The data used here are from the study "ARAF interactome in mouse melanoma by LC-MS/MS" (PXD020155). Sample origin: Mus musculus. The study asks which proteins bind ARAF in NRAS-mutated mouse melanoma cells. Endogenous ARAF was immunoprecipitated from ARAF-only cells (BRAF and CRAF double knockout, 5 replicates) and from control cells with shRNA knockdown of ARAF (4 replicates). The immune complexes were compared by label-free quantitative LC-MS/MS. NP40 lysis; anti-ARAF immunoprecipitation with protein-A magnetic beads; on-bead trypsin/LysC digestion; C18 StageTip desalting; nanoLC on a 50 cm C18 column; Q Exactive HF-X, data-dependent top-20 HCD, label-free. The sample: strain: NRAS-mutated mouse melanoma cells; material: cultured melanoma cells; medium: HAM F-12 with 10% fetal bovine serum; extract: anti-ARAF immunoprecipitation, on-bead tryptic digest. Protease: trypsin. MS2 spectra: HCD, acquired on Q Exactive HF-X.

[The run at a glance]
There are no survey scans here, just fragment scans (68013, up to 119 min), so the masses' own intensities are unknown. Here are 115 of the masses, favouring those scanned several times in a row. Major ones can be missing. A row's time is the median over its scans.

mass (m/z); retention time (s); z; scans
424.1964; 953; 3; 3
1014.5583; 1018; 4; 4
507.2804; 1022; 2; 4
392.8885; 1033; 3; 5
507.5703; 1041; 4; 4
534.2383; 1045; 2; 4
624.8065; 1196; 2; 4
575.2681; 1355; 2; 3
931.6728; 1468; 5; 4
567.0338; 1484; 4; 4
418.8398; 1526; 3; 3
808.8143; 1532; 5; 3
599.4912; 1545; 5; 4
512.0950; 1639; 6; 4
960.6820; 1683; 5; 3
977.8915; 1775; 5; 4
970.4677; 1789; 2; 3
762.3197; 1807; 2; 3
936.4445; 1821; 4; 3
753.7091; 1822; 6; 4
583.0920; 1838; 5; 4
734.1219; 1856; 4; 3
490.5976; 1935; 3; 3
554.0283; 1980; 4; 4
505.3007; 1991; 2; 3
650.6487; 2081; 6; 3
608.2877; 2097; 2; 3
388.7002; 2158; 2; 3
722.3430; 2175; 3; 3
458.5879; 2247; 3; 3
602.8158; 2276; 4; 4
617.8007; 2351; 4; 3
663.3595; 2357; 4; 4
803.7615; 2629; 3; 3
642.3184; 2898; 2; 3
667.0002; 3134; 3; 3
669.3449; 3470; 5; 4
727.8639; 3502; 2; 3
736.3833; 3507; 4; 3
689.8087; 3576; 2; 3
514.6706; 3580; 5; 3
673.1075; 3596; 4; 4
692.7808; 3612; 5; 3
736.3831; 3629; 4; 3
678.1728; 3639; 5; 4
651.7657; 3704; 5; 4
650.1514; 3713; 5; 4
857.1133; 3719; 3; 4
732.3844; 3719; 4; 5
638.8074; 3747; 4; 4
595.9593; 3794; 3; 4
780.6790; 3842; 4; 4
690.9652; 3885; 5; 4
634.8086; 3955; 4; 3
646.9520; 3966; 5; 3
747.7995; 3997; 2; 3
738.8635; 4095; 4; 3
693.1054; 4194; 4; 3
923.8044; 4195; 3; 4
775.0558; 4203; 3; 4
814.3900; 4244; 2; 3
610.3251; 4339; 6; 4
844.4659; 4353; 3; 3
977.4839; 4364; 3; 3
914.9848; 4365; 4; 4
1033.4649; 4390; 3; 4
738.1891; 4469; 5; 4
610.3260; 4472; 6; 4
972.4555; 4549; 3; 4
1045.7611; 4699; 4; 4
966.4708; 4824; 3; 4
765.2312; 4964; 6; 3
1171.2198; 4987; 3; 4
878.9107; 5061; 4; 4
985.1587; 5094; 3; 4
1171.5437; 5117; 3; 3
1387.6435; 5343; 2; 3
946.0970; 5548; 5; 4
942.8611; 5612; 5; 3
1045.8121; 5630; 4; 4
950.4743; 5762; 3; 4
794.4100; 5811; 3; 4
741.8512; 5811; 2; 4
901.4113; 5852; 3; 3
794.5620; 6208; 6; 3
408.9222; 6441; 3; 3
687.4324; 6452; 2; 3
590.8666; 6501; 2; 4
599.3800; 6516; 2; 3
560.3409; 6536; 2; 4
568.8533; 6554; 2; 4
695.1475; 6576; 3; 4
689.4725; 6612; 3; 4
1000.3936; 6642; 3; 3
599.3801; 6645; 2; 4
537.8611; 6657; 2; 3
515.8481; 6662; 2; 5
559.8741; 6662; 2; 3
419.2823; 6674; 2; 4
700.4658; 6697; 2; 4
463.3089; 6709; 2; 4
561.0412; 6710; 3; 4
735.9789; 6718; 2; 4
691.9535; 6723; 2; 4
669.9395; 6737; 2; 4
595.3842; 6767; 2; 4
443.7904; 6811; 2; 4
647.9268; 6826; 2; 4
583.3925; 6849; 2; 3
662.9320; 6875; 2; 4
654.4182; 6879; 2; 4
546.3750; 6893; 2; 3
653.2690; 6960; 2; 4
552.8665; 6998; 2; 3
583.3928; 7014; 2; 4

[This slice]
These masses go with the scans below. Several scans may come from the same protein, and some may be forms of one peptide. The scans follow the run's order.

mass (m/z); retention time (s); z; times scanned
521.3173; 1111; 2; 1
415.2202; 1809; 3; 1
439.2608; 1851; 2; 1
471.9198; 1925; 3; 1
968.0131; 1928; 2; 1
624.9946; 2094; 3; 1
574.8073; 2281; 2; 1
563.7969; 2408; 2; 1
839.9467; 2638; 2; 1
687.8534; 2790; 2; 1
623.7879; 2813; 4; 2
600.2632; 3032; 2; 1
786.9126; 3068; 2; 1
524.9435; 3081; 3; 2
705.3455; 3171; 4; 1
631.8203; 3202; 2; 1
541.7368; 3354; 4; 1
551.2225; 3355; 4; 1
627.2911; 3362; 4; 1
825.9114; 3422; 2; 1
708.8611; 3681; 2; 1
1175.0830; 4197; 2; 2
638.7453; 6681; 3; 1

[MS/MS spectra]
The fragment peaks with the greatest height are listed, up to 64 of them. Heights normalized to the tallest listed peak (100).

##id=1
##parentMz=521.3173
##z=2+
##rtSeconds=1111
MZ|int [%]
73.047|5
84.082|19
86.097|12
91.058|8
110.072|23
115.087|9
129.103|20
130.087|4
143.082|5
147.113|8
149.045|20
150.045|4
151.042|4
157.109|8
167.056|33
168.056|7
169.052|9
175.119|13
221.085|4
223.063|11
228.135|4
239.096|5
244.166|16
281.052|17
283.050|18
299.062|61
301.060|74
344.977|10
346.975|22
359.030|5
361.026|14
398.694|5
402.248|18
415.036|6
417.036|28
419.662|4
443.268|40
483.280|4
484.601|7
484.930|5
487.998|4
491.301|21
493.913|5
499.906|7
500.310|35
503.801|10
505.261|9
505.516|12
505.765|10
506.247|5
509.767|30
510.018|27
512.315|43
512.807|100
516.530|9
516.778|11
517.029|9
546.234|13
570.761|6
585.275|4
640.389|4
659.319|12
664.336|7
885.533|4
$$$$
Identified fragments: 86.097 is imm(L/I); 157.109 is y1-H2O; 175.119 is y1; 402.248 is y3; 443.268 is y7^2; 512.315 is p-H2O^2; 512.807 is p-NH3^2; 640.389 is b5; 885.533 is y7
ID: RVLRDVQR
Conf.: 0.75
Next best: anything else [0.25]
From: Uridine-cytidine kinase 1 (Uck1, P52623), if the peptide is right

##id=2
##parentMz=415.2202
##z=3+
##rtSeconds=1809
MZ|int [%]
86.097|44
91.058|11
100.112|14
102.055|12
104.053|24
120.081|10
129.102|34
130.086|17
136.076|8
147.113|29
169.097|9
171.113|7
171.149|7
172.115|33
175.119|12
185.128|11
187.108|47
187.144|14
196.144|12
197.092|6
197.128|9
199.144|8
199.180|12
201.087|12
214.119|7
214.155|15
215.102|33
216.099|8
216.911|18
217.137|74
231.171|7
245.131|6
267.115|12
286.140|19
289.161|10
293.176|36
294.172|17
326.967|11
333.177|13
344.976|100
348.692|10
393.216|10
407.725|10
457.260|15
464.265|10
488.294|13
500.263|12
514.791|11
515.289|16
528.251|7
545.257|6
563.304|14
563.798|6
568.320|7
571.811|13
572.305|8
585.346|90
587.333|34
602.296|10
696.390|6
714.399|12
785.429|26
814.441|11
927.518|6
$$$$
Identified fragments: 86.097 is imm(L/I); 102.055 is imm(E); 104.053 is imm(M); 129.102 is y1-H2O; 130.086 is y1-NH3; 147.113 is y1; 217.137 is a2; 245.131 is b2; 286.140 is internal DVA; 293.176 is y5^2; 348.692 is y6-H2O^2; 393.216 is y7^2; 488.294 is y4; 500.263 is y9^2; 568.320 is y5-NH3; 585.346 is y5; 785.429 is y7
ID: MIDVAEPGQRK
Conf.: 0.99
Next best: -
From: Pumilio homolog 1 (Pum1, Q80U78)

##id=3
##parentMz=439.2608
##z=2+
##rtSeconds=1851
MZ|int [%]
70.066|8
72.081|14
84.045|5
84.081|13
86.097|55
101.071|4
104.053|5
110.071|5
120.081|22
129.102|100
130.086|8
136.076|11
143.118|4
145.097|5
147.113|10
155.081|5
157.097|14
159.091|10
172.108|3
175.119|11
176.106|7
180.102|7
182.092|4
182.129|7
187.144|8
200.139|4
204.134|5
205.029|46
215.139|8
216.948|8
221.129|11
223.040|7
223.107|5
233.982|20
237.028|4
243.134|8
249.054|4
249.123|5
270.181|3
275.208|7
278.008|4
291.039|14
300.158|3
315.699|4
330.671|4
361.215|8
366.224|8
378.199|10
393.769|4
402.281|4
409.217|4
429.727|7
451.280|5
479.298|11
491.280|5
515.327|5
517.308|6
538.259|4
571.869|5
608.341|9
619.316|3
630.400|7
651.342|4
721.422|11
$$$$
Identified fragments: 72.081 is imm(V); 84.045 is imm(E-H2O); 84.081 is imm(K-NH3); 86.097 is imm(L/I); 120.081 is imm(F); 129.102 is a2; 130.086 is y1-NH3; 147.113 is y1; 157.097 is b2; 215.139 is internal LE-CO; 243.134 is internal LE; 270.181 is b3; 275.208 is y2; 300.158 is internal LEG; 361.215 is y6^2; 479.298 is y4; 608.341 is y5; 721.422 is y6
ID: GVLEGFKK
Conf.: 0.95
Next best: -
From: Transforming acidic coiled-coil-containing protein 1 (Tacc1, Q6Y685)

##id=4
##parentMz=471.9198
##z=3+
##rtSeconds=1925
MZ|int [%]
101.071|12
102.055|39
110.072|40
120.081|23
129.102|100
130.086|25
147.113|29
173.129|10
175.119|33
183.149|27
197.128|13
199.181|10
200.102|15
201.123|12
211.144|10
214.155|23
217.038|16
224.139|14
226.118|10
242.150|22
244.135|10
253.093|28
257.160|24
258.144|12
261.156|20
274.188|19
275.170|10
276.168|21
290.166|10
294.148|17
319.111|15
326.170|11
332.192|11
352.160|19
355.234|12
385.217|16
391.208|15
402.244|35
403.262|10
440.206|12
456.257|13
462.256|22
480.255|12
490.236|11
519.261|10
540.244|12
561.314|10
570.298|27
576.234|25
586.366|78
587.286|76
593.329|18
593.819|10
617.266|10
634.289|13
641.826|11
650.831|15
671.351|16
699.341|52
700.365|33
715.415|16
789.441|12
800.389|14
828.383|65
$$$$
Identified fragments: 101.071 is imm(Q); 102.055 is imm(E); 175.119 is y1; 201.123 is a2; 257.160 is y2-NH3; 274.188 is y2; 385.217 is b3; 402.244 is y3; 456.257 is b4; 570.298 is b5; 586.366 is y5; 641.826 is y11-H2O^2; 650.831 is y11^2; 671.351 is a6; 699.341 is b6; 715.415 is y6; 800.389 is a7; 828.383 is b7
ID: LDRANEEIAQVR
Conf.: 0.99
Next best: -
From: Transforming acidic coiled-coil-containing protein 1 (Tacc1, Q6Y685)

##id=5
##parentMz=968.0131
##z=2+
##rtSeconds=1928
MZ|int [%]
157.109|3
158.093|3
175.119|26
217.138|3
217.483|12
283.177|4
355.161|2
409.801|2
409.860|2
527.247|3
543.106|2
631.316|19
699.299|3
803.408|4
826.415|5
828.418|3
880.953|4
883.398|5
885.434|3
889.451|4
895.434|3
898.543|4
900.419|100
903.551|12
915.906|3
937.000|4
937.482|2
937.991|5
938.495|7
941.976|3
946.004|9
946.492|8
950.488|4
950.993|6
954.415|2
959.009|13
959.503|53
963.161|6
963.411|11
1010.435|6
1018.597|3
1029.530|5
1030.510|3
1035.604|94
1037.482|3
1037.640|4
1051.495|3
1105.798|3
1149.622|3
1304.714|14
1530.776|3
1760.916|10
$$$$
Identified fragments: 157.109 is y1-H2O; 158.093 is y1-NH3; 175.119 is y1; 631.316 is b5; 880.953 is b17^2; 883.398 is b8-NH3; 898.543 is y9; 900.419 is b8; 959.009 is p-H2O^2; 959.503 is p-NH3^2; 1035.604 is y10; 1037.482 is b9; 1304.714 is y13; 1530.776 is y15; 1760.916 is b17
ID: RTFPEPGDHPGVLATGKR
Conf.: 0.90
Next best: -
From: Uridine-cytidine kinase 1 (Uck1, P52623)

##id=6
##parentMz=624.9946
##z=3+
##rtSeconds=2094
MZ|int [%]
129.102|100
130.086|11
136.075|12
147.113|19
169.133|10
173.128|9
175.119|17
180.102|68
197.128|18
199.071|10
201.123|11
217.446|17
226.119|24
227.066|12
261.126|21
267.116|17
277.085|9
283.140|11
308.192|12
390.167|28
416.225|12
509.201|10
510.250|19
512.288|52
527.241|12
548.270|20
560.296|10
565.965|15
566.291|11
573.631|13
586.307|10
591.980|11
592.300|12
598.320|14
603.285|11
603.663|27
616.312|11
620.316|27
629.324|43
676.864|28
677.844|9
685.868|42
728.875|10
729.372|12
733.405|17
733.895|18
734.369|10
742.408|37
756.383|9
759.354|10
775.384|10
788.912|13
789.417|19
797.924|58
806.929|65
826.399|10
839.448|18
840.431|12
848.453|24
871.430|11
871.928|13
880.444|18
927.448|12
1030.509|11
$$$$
Identified fragments: 175.119 is y1; 197.128 is b2-CH4SO; 261.126 is b2; 308.192 is y4^2; 390.167 is b3; 592.300 is y9-NH3^2; 598.320 is b5-H2O; 603.663 is p-CH4SO^3; 620.316 is y10-H2O^2; 629.324 is y10^2; 676.864 is y11-H2O^2; 685.868 is y11^2; 733.405 is y12-H2O^2; 733.895 is y12-NH3^2; 742.408 is y12^2; 797.924 is y13-H2O^2; 806.929 is y13^2; 848.453 is y14-CH4SO^2; 871.430 is y14-H2O^2; 871.928 is y14-NH3^2; 880.444 is y14^2
ID: IM(ox)ELLGQNEVDRRQR
Conf.: 0.99
Next best: -
From: Uridine-cytidine kinase 1 (Uck1, P52623)

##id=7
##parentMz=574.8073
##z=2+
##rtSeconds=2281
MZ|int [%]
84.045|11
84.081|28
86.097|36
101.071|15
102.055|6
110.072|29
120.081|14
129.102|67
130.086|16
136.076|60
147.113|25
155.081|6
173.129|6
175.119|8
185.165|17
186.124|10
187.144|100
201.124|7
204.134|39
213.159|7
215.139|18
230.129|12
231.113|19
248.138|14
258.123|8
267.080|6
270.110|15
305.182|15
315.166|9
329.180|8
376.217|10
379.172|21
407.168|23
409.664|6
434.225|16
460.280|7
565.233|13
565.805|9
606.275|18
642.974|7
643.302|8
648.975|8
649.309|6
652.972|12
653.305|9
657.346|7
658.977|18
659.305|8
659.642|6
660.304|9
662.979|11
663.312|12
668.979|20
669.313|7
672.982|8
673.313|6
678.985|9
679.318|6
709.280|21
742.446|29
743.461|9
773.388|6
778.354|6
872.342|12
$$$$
Identified fragments: 84.081 is imm(K-NH3); 86.097 is imm(L/I); 110.072 is imm(H); 129.102 is y1-H2O; 130.086 is y1-NH3; 147.113 is y1; 155.081 is b2; 186.124 is y2-H2O; 204.134 is y2; 270.110 is b3; 305.182 is y3; 376.217 is y4; 379.172 is a4; 407.168 is b4; 565.805 is p-H2O^2; 660.304 is b7; 742.446 is y8; 773.388 is b8
ID: PGDHPGVLATGK
Conf.: 0.99
Next best: -
From: Uridine-cytidine kinase 1 (Uck1, P52623)

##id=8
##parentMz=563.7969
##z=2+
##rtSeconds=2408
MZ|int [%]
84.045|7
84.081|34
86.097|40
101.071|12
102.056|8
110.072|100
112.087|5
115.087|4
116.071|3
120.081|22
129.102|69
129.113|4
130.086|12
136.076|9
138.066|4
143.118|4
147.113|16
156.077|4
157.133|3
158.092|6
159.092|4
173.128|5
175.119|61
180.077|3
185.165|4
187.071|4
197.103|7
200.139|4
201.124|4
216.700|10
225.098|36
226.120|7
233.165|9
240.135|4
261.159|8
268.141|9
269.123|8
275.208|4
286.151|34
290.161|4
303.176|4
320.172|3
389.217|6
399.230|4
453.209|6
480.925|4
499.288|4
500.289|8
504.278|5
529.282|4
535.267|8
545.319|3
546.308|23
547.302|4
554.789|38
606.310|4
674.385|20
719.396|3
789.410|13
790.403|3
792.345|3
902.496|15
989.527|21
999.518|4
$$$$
Identified fragments: 84.045 is imm(E-H2O); 86.097 is imm(L/I); 102.056 is imm(E); 110.072 is imm(H); 112.087 is imm(R-NH3); 129.113 is imm(R); 158.092 is y1-NH3; 173.128 is internal SI-CO; 175.119 is y1; 197.103 is a2; 201.124 is internal SI; 225.098 is b2; 286.151 is y2-H2O; 320.172 is b3-H2O; 453.209 is b4; 504.278 is y4; 554.789 is p-H2O^2; 674.385 is y6; 789.410 is y7; 902.496 is y8; 989.527 is y9
ID: HSIDGILSER
Conf.: 0.99
Next best: -
From: Paired box protein Pax-3 (Pax3, P24610)

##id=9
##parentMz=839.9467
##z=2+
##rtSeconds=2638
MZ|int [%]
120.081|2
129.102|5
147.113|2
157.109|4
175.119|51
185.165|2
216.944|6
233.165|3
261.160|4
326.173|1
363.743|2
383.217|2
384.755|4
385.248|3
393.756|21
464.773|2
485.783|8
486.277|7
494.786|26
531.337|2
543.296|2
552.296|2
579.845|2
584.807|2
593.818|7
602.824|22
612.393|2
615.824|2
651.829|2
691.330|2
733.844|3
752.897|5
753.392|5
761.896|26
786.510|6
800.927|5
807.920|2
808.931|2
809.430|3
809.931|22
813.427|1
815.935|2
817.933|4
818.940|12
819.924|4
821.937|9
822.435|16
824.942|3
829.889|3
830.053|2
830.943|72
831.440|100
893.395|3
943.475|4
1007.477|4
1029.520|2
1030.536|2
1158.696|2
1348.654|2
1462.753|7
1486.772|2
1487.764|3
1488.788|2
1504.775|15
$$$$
Identified fragments: 120.081 is imm(F); 157.109 is y1-H2O; 175.119 is y1; 233.165 is a2; 261.160 is b2; 485.783 is y8-H2O^2; 486.277 is y8-NH3^2; 494.786 is y8^2; 531.337 is y4; 543.296 is y9-H2O^2; 552.296 is y9^2; 593.818 is y10-H2O^2; 602.824 is y10^2; 651.829 is y11-NH3^2; 691.330 is b6; 752.897 is b13^2; 786.510 is y6; 830.943 is p-H2O^2; 831.440 is p-NH3^2; 893.395 is b8; 1486.772 is b13-H2O; 1487.764 is b13-H2O+i; 1504.775 is b13
ID: LFVDTDSDVRLSRR
Conf.: 0.99
Next best: -
From: Uridine-cytidine kinase 1 (Uck1, P52623)

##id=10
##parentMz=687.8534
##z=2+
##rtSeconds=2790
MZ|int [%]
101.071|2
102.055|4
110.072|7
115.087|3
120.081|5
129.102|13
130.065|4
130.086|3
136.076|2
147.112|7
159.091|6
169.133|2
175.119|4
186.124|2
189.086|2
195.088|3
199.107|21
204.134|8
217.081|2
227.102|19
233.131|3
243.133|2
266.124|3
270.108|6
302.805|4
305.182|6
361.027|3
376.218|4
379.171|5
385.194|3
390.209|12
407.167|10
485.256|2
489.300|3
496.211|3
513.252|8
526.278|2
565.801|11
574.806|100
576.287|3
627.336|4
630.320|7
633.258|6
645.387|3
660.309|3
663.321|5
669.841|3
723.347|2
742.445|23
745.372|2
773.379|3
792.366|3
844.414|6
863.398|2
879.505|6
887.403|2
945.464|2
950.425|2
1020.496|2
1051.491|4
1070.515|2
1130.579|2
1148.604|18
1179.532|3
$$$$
Relative to scan 7, this peptide measures about 226.09 Da heavier. Recurring here: that scan's y1, y2, y3, y4 and y8. Moved by the same mass: scan 7's b4 to 633.258 (b6 here).
Identified fragments: 102.055 is imm(E); 110.072 is imm(H); 129.102 is y1-H2O; 130.086 is y1-NH3; 147.112 is y1; 186.124 is y2-H2O; 199.107 is a2; 204.134 is y2; 227.102 is b2; 270.108 is internal PGD; 305.182 is y3; 376.218 is y4; 407.167 is internal PGDH; 489.300 is y5; 526.278 is y11^2; 565.801 is y12-H2O^2; 574.806 is y12^2; 630.320 is y13-H2O^2; 633.258 is b6; 645.387 is y7; 742.445 is y8; 879.505 is y9; 1070.515 is b11; 1148.604 is y12
ID: PEPGDHPGVLATGK
Conf.: 0.99
Next best: -
From: Uridine-cytidine kinase 1 (Uck1, P52623)

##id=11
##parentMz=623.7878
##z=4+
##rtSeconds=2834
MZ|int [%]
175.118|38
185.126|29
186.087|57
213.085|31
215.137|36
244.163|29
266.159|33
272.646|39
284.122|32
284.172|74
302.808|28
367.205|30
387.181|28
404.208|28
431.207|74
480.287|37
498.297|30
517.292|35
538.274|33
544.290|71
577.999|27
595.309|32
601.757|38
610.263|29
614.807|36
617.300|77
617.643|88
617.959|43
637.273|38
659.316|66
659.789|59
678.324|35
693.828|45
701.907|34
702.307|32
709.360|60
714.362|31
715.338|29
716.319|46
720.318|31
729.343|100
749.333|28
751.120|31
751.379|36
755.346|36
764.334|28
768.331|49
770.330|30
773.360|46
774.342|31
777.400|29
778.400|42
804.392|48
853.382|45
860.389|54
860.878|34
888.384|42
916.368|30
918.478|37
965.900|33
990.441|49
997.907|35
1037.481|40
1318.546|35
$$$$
Identified fragments: 185.126 is b2; 266.159 is y2-H2O; 272.646 is y4^2; 284.122 is internal PDA; 284.172 is y2; 367.205 is y3-CH4SO; 387.181 is y6^2; 431.207 is y3; 480.287 is b5-H2O; 498.297 is b5; 544.290 is y4; 659.316 is y5; 659.789 is y11^2; 693.828 is b12^2; 709.360 is y6-CH4SO; 729.343 is b13^2; 755.346 is y6-H2O; 773.360 is y6; 860.389 is b15^2; 888.384 is y7; 997.907 is y16^2
ID: ALKGQYNFDHPDAFDNDLM(ox)HK
Conf.: 0.99
Next best: -
From: Uridine-cytidine kinase 1 (Uck1, P52623)

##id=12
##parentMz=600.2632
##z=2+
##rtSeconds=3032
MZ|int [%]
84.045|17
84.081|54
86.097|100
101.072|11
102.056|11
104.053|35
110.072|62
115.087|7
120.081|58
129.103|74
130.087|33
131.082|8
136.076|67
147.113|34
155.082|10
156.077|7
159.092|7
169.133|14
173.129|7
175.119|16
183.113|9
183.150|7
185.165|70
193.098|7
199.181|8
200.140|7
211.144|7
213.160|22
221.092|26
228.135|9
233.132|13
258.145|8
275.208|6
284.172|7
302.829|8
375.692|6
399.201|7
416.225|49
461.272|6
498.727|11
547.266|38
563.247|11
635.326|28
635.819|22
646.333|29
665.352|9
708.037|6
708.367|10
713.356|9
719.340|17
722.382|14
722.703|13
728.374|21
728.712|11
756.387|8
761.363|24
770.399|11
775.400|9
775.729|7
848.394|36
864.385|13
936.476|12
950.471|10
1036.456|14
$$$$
Identified fragments: 104.053 is imm(M); 136.076 is imm(Y); 175.119 is y1; 193.098 is a2; 221.092 is b2; 399.201 is y4-NH3; 416.225 is y4; 547.266 is y5; 646.333 is y6; 761.363 is y7; 848.394 is y8; 1036.456 is y10
ID: YGMSDVMPSGR
Conf.: 0.99
Next best: -
From: Pumilio homolog 1 (Pum1, Q80U78)

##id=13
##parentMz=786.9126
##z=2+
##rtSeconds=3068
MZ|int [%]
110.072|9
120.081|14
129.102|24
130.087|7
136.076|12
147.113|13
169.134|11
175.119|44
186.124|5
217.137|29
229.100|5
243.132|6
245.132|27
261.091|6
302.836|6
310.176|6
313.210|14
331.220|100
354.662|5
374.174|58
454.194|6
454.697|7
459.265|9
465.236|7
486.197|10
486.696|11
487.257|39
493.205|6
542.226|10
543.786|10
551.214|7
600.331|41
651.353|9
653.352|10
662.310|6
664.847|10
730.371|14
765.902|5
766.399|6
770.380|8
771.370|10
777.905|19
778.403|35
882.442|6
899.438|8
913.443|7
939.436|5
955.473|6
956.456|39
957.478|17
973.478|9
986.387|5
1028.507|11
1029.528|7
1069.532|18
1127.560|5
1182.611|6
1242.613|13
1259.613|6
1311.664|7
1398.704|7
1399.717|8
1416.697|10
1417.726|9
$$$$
Identified fragments: 175.119 is y1; 217.137 is a2; 243.132 is internal EL; 245.132 is b2; 261.091 is internal ME; 313.210 is y2-H2O; 331.220 is y2; 374.174 is b3; 459.265 is a4; 487.257 is b4; 543.786 is y9^2; 664.847 is y11^2; 730.371 is y12^2; 771.370 is y6-NH3; 777.905 is p-H2O^2; 778.403 is p-NH3^2; 882.442 is b8-NH3; 899.438 is y7-NH3; 955.473 is y8-H2O; 956.456 is y8-NH3; 973.478 is y8; 1028.507 is b9; 1069.532 is y9-NH3; 1182.611 is y10-NH3; 1242.613 is b11; 1311.664 is y11-NH3; 1398.704 is b12; 1399.717 is b12+i
ID: IMELLGQNEVDRR
Conf.: 0.99
Next best: -
From: Uridine-cytidine kinase 1 (Uck1, P52623)

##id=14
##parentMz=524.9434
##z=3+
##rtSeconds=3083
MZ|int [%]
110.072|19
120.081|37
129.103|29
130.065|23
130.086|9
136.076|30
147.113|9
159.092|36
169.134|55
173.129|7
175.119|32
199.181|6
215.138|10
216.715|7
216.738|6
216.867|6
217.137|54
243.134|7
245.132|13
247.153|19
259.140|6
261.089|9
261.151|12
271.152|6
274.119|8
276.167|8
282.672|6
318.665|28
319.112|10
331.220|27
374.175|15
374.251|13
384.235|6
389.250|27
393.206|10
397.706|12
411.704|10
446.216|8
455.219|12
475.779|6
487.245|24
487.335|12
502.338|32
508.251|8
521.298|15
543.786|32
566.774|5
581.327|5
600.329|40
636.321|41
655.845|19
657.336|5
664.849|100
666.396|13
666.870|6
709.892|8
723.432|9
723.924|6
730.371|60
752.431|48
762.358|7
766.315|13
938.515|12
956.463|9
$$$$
Same neutral mass as scan 13, in a different charge state and at about the same time. The peaks in common include that scan's b2, b3, y1, y2, y9^2, y11^2 and y12^2.
Identified fragments: 175.119 is y1; 217.137 is a2; 245.132 is b2; 331.220 is y2; 374.175 is b3; 487.245 is y8^2; 543.786 is y9^2; 600.329 is y10^2; 655.845 is y11-H2O^2; 657.336 is y5-NH3; 664.849 is y11^2; 730.371 is y12^2; 956.463 is y8-NH3
ID: IMELLGQNEVDRR
Conf.: 0.99
Next best: -
From: Uridine-cytidine kinase 1 (Uck1, P52623)

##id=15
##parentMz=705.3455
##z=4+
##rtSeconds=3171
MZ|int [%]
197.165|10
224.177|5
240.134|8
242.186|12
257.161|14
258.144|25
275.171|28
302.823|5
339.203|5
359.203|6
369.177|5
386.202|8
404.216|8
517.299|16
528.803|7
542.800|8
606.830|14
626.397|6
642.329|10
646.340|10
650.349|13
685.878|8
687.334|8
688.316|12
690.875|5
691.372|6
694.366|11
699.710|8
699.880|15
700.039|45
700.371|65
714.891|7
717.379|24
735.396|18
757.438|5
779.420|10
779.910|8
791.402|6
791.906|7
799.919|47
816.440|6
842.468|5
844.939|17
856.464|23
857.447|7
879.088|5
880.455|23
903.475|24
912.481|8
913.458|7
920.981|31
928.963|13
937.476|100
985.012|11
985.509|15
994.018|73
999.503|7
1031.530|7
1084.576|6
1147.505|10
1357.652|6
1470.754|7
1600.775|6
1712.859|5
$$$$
Identified fragments: 626.397 is y5; 757.438 is y6
ID: ALKGQYNFDHPDAFDNDLMHKTLK
Conf.: 0.60
Next best: anything else [0.40]
From: Uridine-cytidine kinase 1 (Uck1, P52623), if the peptide is right
Probably co-isolated: KLNAMERQLQSVAELEQK [z=3] - 242.186 is b2; 275.171 is y2; 404.216 is y3; 517.299 is y4; 646.340 is y5; 717.379 is y6; 816.440 is y7; 903.475 is y8; 1031.530 is y9

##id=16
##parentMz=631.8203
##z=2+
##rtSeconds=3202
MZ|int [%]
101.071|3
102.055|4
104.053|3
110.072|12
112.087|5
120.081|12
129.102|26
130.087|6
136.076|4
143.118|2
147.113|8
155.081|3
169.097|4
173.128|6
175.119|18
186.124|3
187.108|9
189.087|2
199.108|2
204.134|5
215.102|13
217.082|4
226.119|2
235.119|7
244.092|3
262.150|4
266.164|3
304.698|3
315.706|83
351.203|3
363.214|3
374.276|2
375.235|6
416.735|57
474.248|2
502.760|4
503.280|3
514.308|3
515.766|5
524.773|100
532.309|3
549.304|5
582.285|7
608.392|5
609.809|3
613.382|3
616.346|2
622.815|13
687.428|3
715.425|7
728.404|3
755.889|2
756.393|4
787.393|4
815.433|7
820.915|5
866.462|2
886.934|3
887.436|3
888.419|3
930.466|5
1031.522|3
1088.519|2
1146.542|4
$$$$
Identified fragments: 112.087 is imm(R-NH3); 175.119 is y1; 187.108 is a2; 189.087 is internal DT-CO; 215.102 is b2; 217.082 is internal DT; 262.150 is y2; 315.706 is y5^2; 375.235 is y3; 416.735 is y7^2; 474.248 is y8^2; 514.308 is y4-NH3; 515.766 is y9-H2O^2; 524.773 is y9^2; 582.285 is y10^2; 613.382 is y5-NH3; 622.815 is p-H2O^2; 728.404 is y6-NH3; 815.433 is y7-NH3; 930.466 is y8-NH3; 1088.519 is b10; 1146.542 is y10-NH3
ID: VDTDSDVRLSR
Conf.: 0.99
Next best: -
From: Uridine-cytidine kinase 1 (Uck1, P52623)

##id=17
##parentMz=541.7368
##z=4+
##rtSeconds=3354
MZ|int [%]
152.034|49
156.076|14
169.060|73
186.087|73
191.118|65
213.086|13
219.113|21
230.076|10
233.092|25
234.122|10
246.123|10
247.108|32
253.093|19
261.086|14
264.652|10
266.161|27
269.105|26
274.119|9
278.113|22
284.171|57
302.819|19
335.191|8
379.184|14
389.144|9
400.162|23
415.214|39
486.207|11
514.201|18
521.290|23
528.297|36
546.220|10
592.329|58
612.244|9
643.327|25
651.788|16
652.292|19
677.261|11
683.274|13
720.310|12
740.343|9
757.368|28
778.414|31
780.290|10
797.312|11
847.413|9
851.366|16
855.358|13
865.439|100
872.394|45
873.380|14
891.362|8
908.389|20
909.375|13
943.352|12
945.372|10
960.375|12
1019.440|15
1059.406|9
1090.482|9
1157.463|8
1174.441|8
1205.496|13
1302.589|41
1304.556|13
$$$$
Identified fragments: 169.060 is b2-NH3; 186.087 is b2; 264.652 is y4^2; 266.161 is y2-H2O; 284.171 is y2; 379.184 is y6^2; 400.162 is internal FDH; 415.214 is y3; 514.201 is internal NFDH; 528.297 is y4; 546.220 is internal PDAFD; 643.327 is y5; 651.788 is y11^2; 652.292 is y11^2+i; 720.310 is y12^2; 740.343 is y6-NH3; 757.368 is y6; 851.366 is y14^2; 855.358 is y7-NH3; 872.394 is y7; 908.389 is y15^2; 1090.482 is y9; 1302.589 is y11
ID: GQYNFDHPDAFDNDLMHK
Conf.: 0.99
Next best: -
From: Uridine-cytidine kinase 1 (Uck1, P52623)

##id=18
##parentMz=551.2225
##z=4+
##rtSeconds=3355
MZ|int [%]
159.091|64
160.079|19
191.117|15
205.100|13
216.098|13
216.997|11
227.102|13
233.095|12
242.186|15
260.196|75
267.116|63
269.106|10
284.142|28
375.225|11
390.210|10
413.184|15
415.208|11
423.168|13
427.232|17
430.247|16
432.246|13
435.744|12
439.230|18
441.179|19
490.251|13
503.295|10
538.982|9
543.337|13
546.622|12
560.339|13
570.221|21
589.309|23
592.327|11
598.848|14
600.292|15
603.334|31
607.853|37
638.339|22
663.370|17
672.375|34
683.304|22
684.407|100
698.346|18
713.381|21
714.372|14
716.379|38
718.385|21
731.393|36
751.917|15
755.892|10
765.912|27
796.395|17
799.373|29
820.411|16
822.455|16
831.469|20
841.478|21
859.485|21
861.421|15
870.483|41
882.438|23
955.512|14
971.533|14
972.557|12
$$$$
Identified fragments: no ion series assigned
ID: no reliable match

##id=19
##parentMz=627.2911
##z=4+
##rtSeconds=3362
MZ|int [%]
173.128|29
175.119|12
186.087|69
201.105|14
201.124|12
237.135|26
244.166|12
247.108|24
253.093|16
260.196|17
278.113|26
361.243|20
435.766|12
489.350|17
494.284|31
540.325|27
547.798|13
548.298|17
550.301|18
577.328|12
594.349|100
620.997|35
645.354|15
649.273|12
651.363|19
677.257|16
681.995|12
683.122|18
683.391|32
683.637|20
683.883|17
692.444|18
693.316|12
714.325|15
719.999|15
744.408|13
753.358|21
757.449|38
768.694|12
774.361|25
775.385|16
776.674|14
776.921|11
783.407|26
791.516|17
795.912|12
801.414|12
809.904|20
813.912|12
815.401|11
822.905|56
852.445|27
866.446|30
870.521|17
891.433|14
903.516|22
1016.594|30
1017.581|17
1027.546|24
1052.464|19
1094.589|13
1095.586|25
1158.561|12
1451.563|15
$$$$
Against scan 17, the neutral mass is about 342.22 Da heavier. Recurring here: that scan's b2. Moved by the same mass, divided by the ion's charge: scan 17's y3 to 757.449 (y6 here), y4 to 870.521 (y7 here), y4^2 to 435.766 (y7^2 here), y6^2 to 550.301 (y9^2 here), y11^2 to 822.905 (y14^2 here).
Identified fragments: 186.087 is b2; 260.196 is y2; 361.243 is y3; 435.766 is y7^2; 550.301 is y9^2; 681.995 is y17^3; 719.999 is y18^3; 757.449 is y6; 774.361 is y19^3; 813.912 is y14-H2O^2; 822.905 is y14^2; 870.521 is y7; 891.433 is y15^2
ID: GQYNFDHPDAFDNDLMHKTLK
Conf.: 0.99
Next best: -
From: Uridine-cytidine kinase 1 (Uck1, P52623)

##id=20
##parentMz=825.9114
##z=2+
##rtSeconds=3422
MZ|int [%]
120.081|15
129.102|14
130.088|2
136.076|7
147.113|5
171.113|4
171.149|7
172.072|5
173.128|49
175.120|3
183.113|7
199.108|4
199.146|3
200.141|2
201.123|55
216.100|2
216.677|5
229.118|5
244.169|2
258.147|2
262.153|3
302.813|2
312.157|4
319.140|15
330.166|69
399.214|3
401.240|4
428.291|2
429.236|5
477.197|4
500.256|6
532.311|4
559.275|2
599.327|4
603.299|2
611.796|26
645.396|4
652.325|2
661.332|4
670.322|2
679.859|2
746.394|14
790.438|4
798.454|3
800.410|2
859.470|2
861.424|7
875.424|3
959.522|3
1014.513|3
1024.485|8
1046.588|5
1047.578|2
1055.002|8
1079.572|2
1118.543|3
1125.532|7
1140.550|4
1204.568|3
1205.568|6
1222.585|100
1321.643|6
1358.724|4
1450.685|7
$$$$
Identified fragments: 120.081 is imm(F); 136.076 is imm(Y); 171.113 is internal PT-CO; 173.128 is a2; 175.120 is y1; 183.113 is b2-H2O; 199.108 is internal PT; 201.123 is b2; 229.118 is internal VE; 262.153 is y2; 312.157 is b3-H2O; 330.166 is b3; 399.214 is y3; 401.240 is a4; 429.236 is b4; 477.197 is internal PTYD; 500.256 is y4; 599.327 is y5; 611.796 is y10^2; 652.325 is y11-H2O^2; 661.332 is y11^2; 746.394 is y6; 861.424 is y7; 1024.485 is y8; 1125.532 is y9; 1204.568 is y10-H2O; 1205.568 is y10-NH3; 1222.585 is y10; 1321.643 is y11; 1450.685 is y12
ID: TVEVPTYDFVTHSR
Conf.: 0.99
Next best: -
From: Uridine-cytidine kinase 1 (Uck1, P52623)
Probably co-isolated: NGFIQSLKDDPSQSTNVLGEAKK [z=3] - 147.113 is y1; 172.072 is b2; 319.140 is b3; 532.311 is y5; 645.396 is y6; 1046.588 is y10; 1118.543 is b10; 1358.724 is y13

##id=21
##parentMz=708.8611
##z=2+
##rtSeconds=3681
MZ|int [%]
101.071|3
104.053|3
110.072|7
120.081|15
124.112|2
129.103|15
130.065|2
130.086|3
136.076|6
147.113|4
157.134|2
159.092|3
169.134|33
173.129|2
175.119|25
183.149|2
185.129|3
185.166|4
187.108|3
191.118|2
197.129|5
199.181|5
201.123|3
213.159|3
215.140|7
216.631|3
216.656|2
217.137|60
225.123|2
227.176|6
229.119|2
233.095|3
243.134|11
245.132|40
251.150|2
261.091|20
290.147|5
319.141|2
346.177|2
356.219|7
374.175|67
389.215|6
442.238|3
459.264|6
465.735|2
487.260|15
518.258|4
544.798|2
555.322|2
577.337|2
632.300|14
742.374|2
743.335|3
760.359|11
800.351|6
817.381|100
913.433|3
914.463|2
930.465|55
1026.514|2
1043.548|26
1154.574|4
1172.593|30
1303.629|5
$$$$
Against scan 14, this peptide measures about 156.10 Da lighter. Shared peaks include that scan's b2, b3 and y1. Shifted by that mass, divided by the ion's charge: scan 14's y9^2 to 465.735 (y8^2 here).
Identified fragments: 101.071 is imm(Q); 104.053 is imm(M); 175.119 is y1; 199.181 is internal LL-CO; 201.123 is internal EV-CO; 215.140 is internal EL-CO; 217.137 is a2; 225.123 is internal EL-H2O; 227.176 is internal LL; 229.119 is internal EV; 233.095 is internal ME-CO; 243.134 is internal EL; 245.132 is b2; 261.091 is internal ME; 290.147 is y2; 346.177 is a3; 356.219 is internal ELL; 374.175 is b3; 389.215 is y3; 459.264 is a4; 465.735 is y8^2; 487.260 is b4; 518.258 is y4; 632.300 is y5; 743.335 is y6-NH3; 760.359 is y6; 800.351 is y7-NH3; 817.381 is y7; 913.433 is y8-NH3; 930.465 is y8; 1026.514 is y9-NH3; 1043.548 is y9; 1154.574 is y10-H2O; 1172.593 is y10; 1303.629 is y11
ID: IMELLGQNEVDR
Conf.: 0.99
Next best: -
From: Uridine-cytidine kinase 1 (Uck1, P52623)

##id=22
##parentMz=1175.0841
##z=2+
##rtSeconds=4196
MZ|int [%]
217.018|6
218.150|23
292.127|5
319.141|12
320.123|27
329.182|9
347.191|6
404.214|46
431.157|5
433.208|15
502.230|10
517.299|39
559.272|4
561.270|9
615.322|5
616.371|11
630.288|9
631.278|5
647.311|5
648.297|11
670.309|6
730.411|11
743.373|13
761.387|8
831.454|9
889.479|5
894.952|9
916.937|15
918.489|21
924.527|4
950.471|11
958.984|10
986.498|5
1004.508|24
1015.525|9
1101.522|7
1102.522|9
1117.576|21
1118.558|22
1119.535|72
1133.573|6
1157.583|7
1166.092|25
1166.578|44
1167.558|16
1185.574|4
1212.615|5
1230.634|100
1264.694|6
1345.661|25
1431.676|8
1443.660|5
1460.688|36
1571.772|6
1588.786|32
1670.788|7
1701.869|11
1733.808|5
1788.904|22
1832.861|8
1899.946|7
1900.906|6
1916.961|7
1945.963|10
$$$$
Identified fragments: 218.150 is y2; 319.141 is b3; 329.182 is y3-H2O; 347.191 is y3; 404.214 is y4; 517.299 is y5; 616.371 is y6; 630.288 is b6-NH3; 647.311 is b6; 730.411 is y7; 743.373 is b7-NH3; 831.454 is y8; 894.952 is y17^2; 918.489 is y9; 950.471 is y18-NH3^2; 958.984 is y18^2; 986.498 is b9-NH3; 1015.525 is y19^2; 1117.576 is y21^2; 1118.558 is b10; 1133.573 is y11; 1166.092 is p-NH3^2; 1212.615 is y12-H2O; 1230.634 is y12; 1345.661 is y13; 1443.660 is y14-NH3; 1460.688 is y14; 1571.772 is y15-NH3; 1588.786 is y15; 1701.869 is y16; 1788.904 is y17; 1899.946 is y18-NH3; 1916.961 is y18
ID: NGFIQSLKDDPSQSTNVLGEAK via the M+1 peak
Conf.: 0.90
Next best: -
From: Immunoglobulin G-binding protein A (spa, P38507, Staphylococcus aureus), a common contaminant

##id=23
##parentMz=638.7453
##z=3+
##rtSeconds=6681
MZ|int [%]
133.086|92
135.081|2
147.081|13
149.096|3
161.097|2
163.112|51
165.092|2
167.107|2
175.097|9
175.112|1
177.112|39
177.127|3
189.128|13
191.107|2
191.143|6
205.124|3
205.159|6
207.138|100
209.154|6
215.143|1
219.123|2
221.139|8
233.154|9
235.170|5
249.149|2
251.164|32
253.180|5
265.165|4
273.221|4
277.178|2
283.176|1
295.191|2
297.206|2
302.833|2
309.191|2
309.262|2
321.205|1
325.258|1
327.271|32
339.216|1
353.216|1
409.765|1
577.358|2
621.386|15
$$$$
Identified fragments: no ion series assigned
ID: unassigned

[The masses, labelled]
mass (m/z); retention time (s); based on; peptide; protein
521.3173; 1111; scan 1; RVLRDVQR (uncertain); Uck1, if the peptide is right
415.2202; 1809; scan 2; MIDVAEPGQRK; Pum1
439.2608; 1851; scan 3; GVLEGFKK; Tacc1
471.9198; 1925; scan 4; LDRANEEIAQVR; Tacc1
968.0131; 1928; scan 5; RTFPEPGDHPGVLATGKR; Uck1
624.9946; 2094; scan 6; IM(ox)ELLGQNEVDRRQR; Uck1
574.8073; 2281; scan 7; PGDHPGVLATGK; Uck1
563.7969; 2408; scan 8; HSIDGILSER; Pax3
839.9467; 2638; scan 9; LFVDTDSDVRLSRR; Uck1
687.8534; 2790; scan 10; PEPGDHPGVLATGK; Uck1
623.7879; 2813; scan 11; ALKGQYNFDHPDAFDNDLM(ox)HK; Uck1
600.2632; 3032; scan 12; YGMSDVMPSGR; Pum1
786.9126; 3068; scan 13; IMELLGQNEVDRR; Uck1
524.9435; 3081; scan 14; IMELLGQNEVDRR; Uck1
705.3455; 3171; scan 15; ALKGQYNFDHPDAFDNDLMHKTLK (uncertain); Uck1, if the peptide is right
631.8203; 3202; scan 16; VDTDSDVRLSR; Uck1
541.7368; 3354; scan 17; GQYNFDHPDAFDNDLMHK; Uck1
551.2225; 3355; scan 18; unknown; -
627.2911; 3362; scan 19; GQYNFDHPDAFDNDLMHKTLK; Uck1
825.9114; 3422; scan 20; TVEVPTYDFVTHSR; Uck1
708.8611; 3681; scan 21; IMELLGQNEVDR; Uck1
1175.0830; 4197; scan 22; NGFIQSLKDDPSQSTNVLGEAK via the M+1 peak; spa of Staphylococcus aureus, a contaminant
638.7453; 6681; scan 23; unknown; -

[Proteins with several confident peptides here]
- Scans 2 and 12: 2 peptides of Pumilio homolog 1 (Pum1, Q80U78). These scans cover residues 820-830 and 1131-1141 of its 1189 residues.
- Scans 3 and 4: 2 peptides of Transforming acidic coiled-coil-containing protein 1 (Tacc1, Q6Y685). These scans cover residues 669-676 and 710-721 of its 774 residues.
- Scans 5, 6, 7, 9, 10, 11, 13, 14, 16, 17, 19, 20 and 21: 12 peptides of Uridine-cytidine kinase 1 (Uck1, P52623). These scans cover residues 43-57, 79-102, 109-122, 156-169 and 250-267 of its 277 residues. Scans 1 and 15 may belong here too.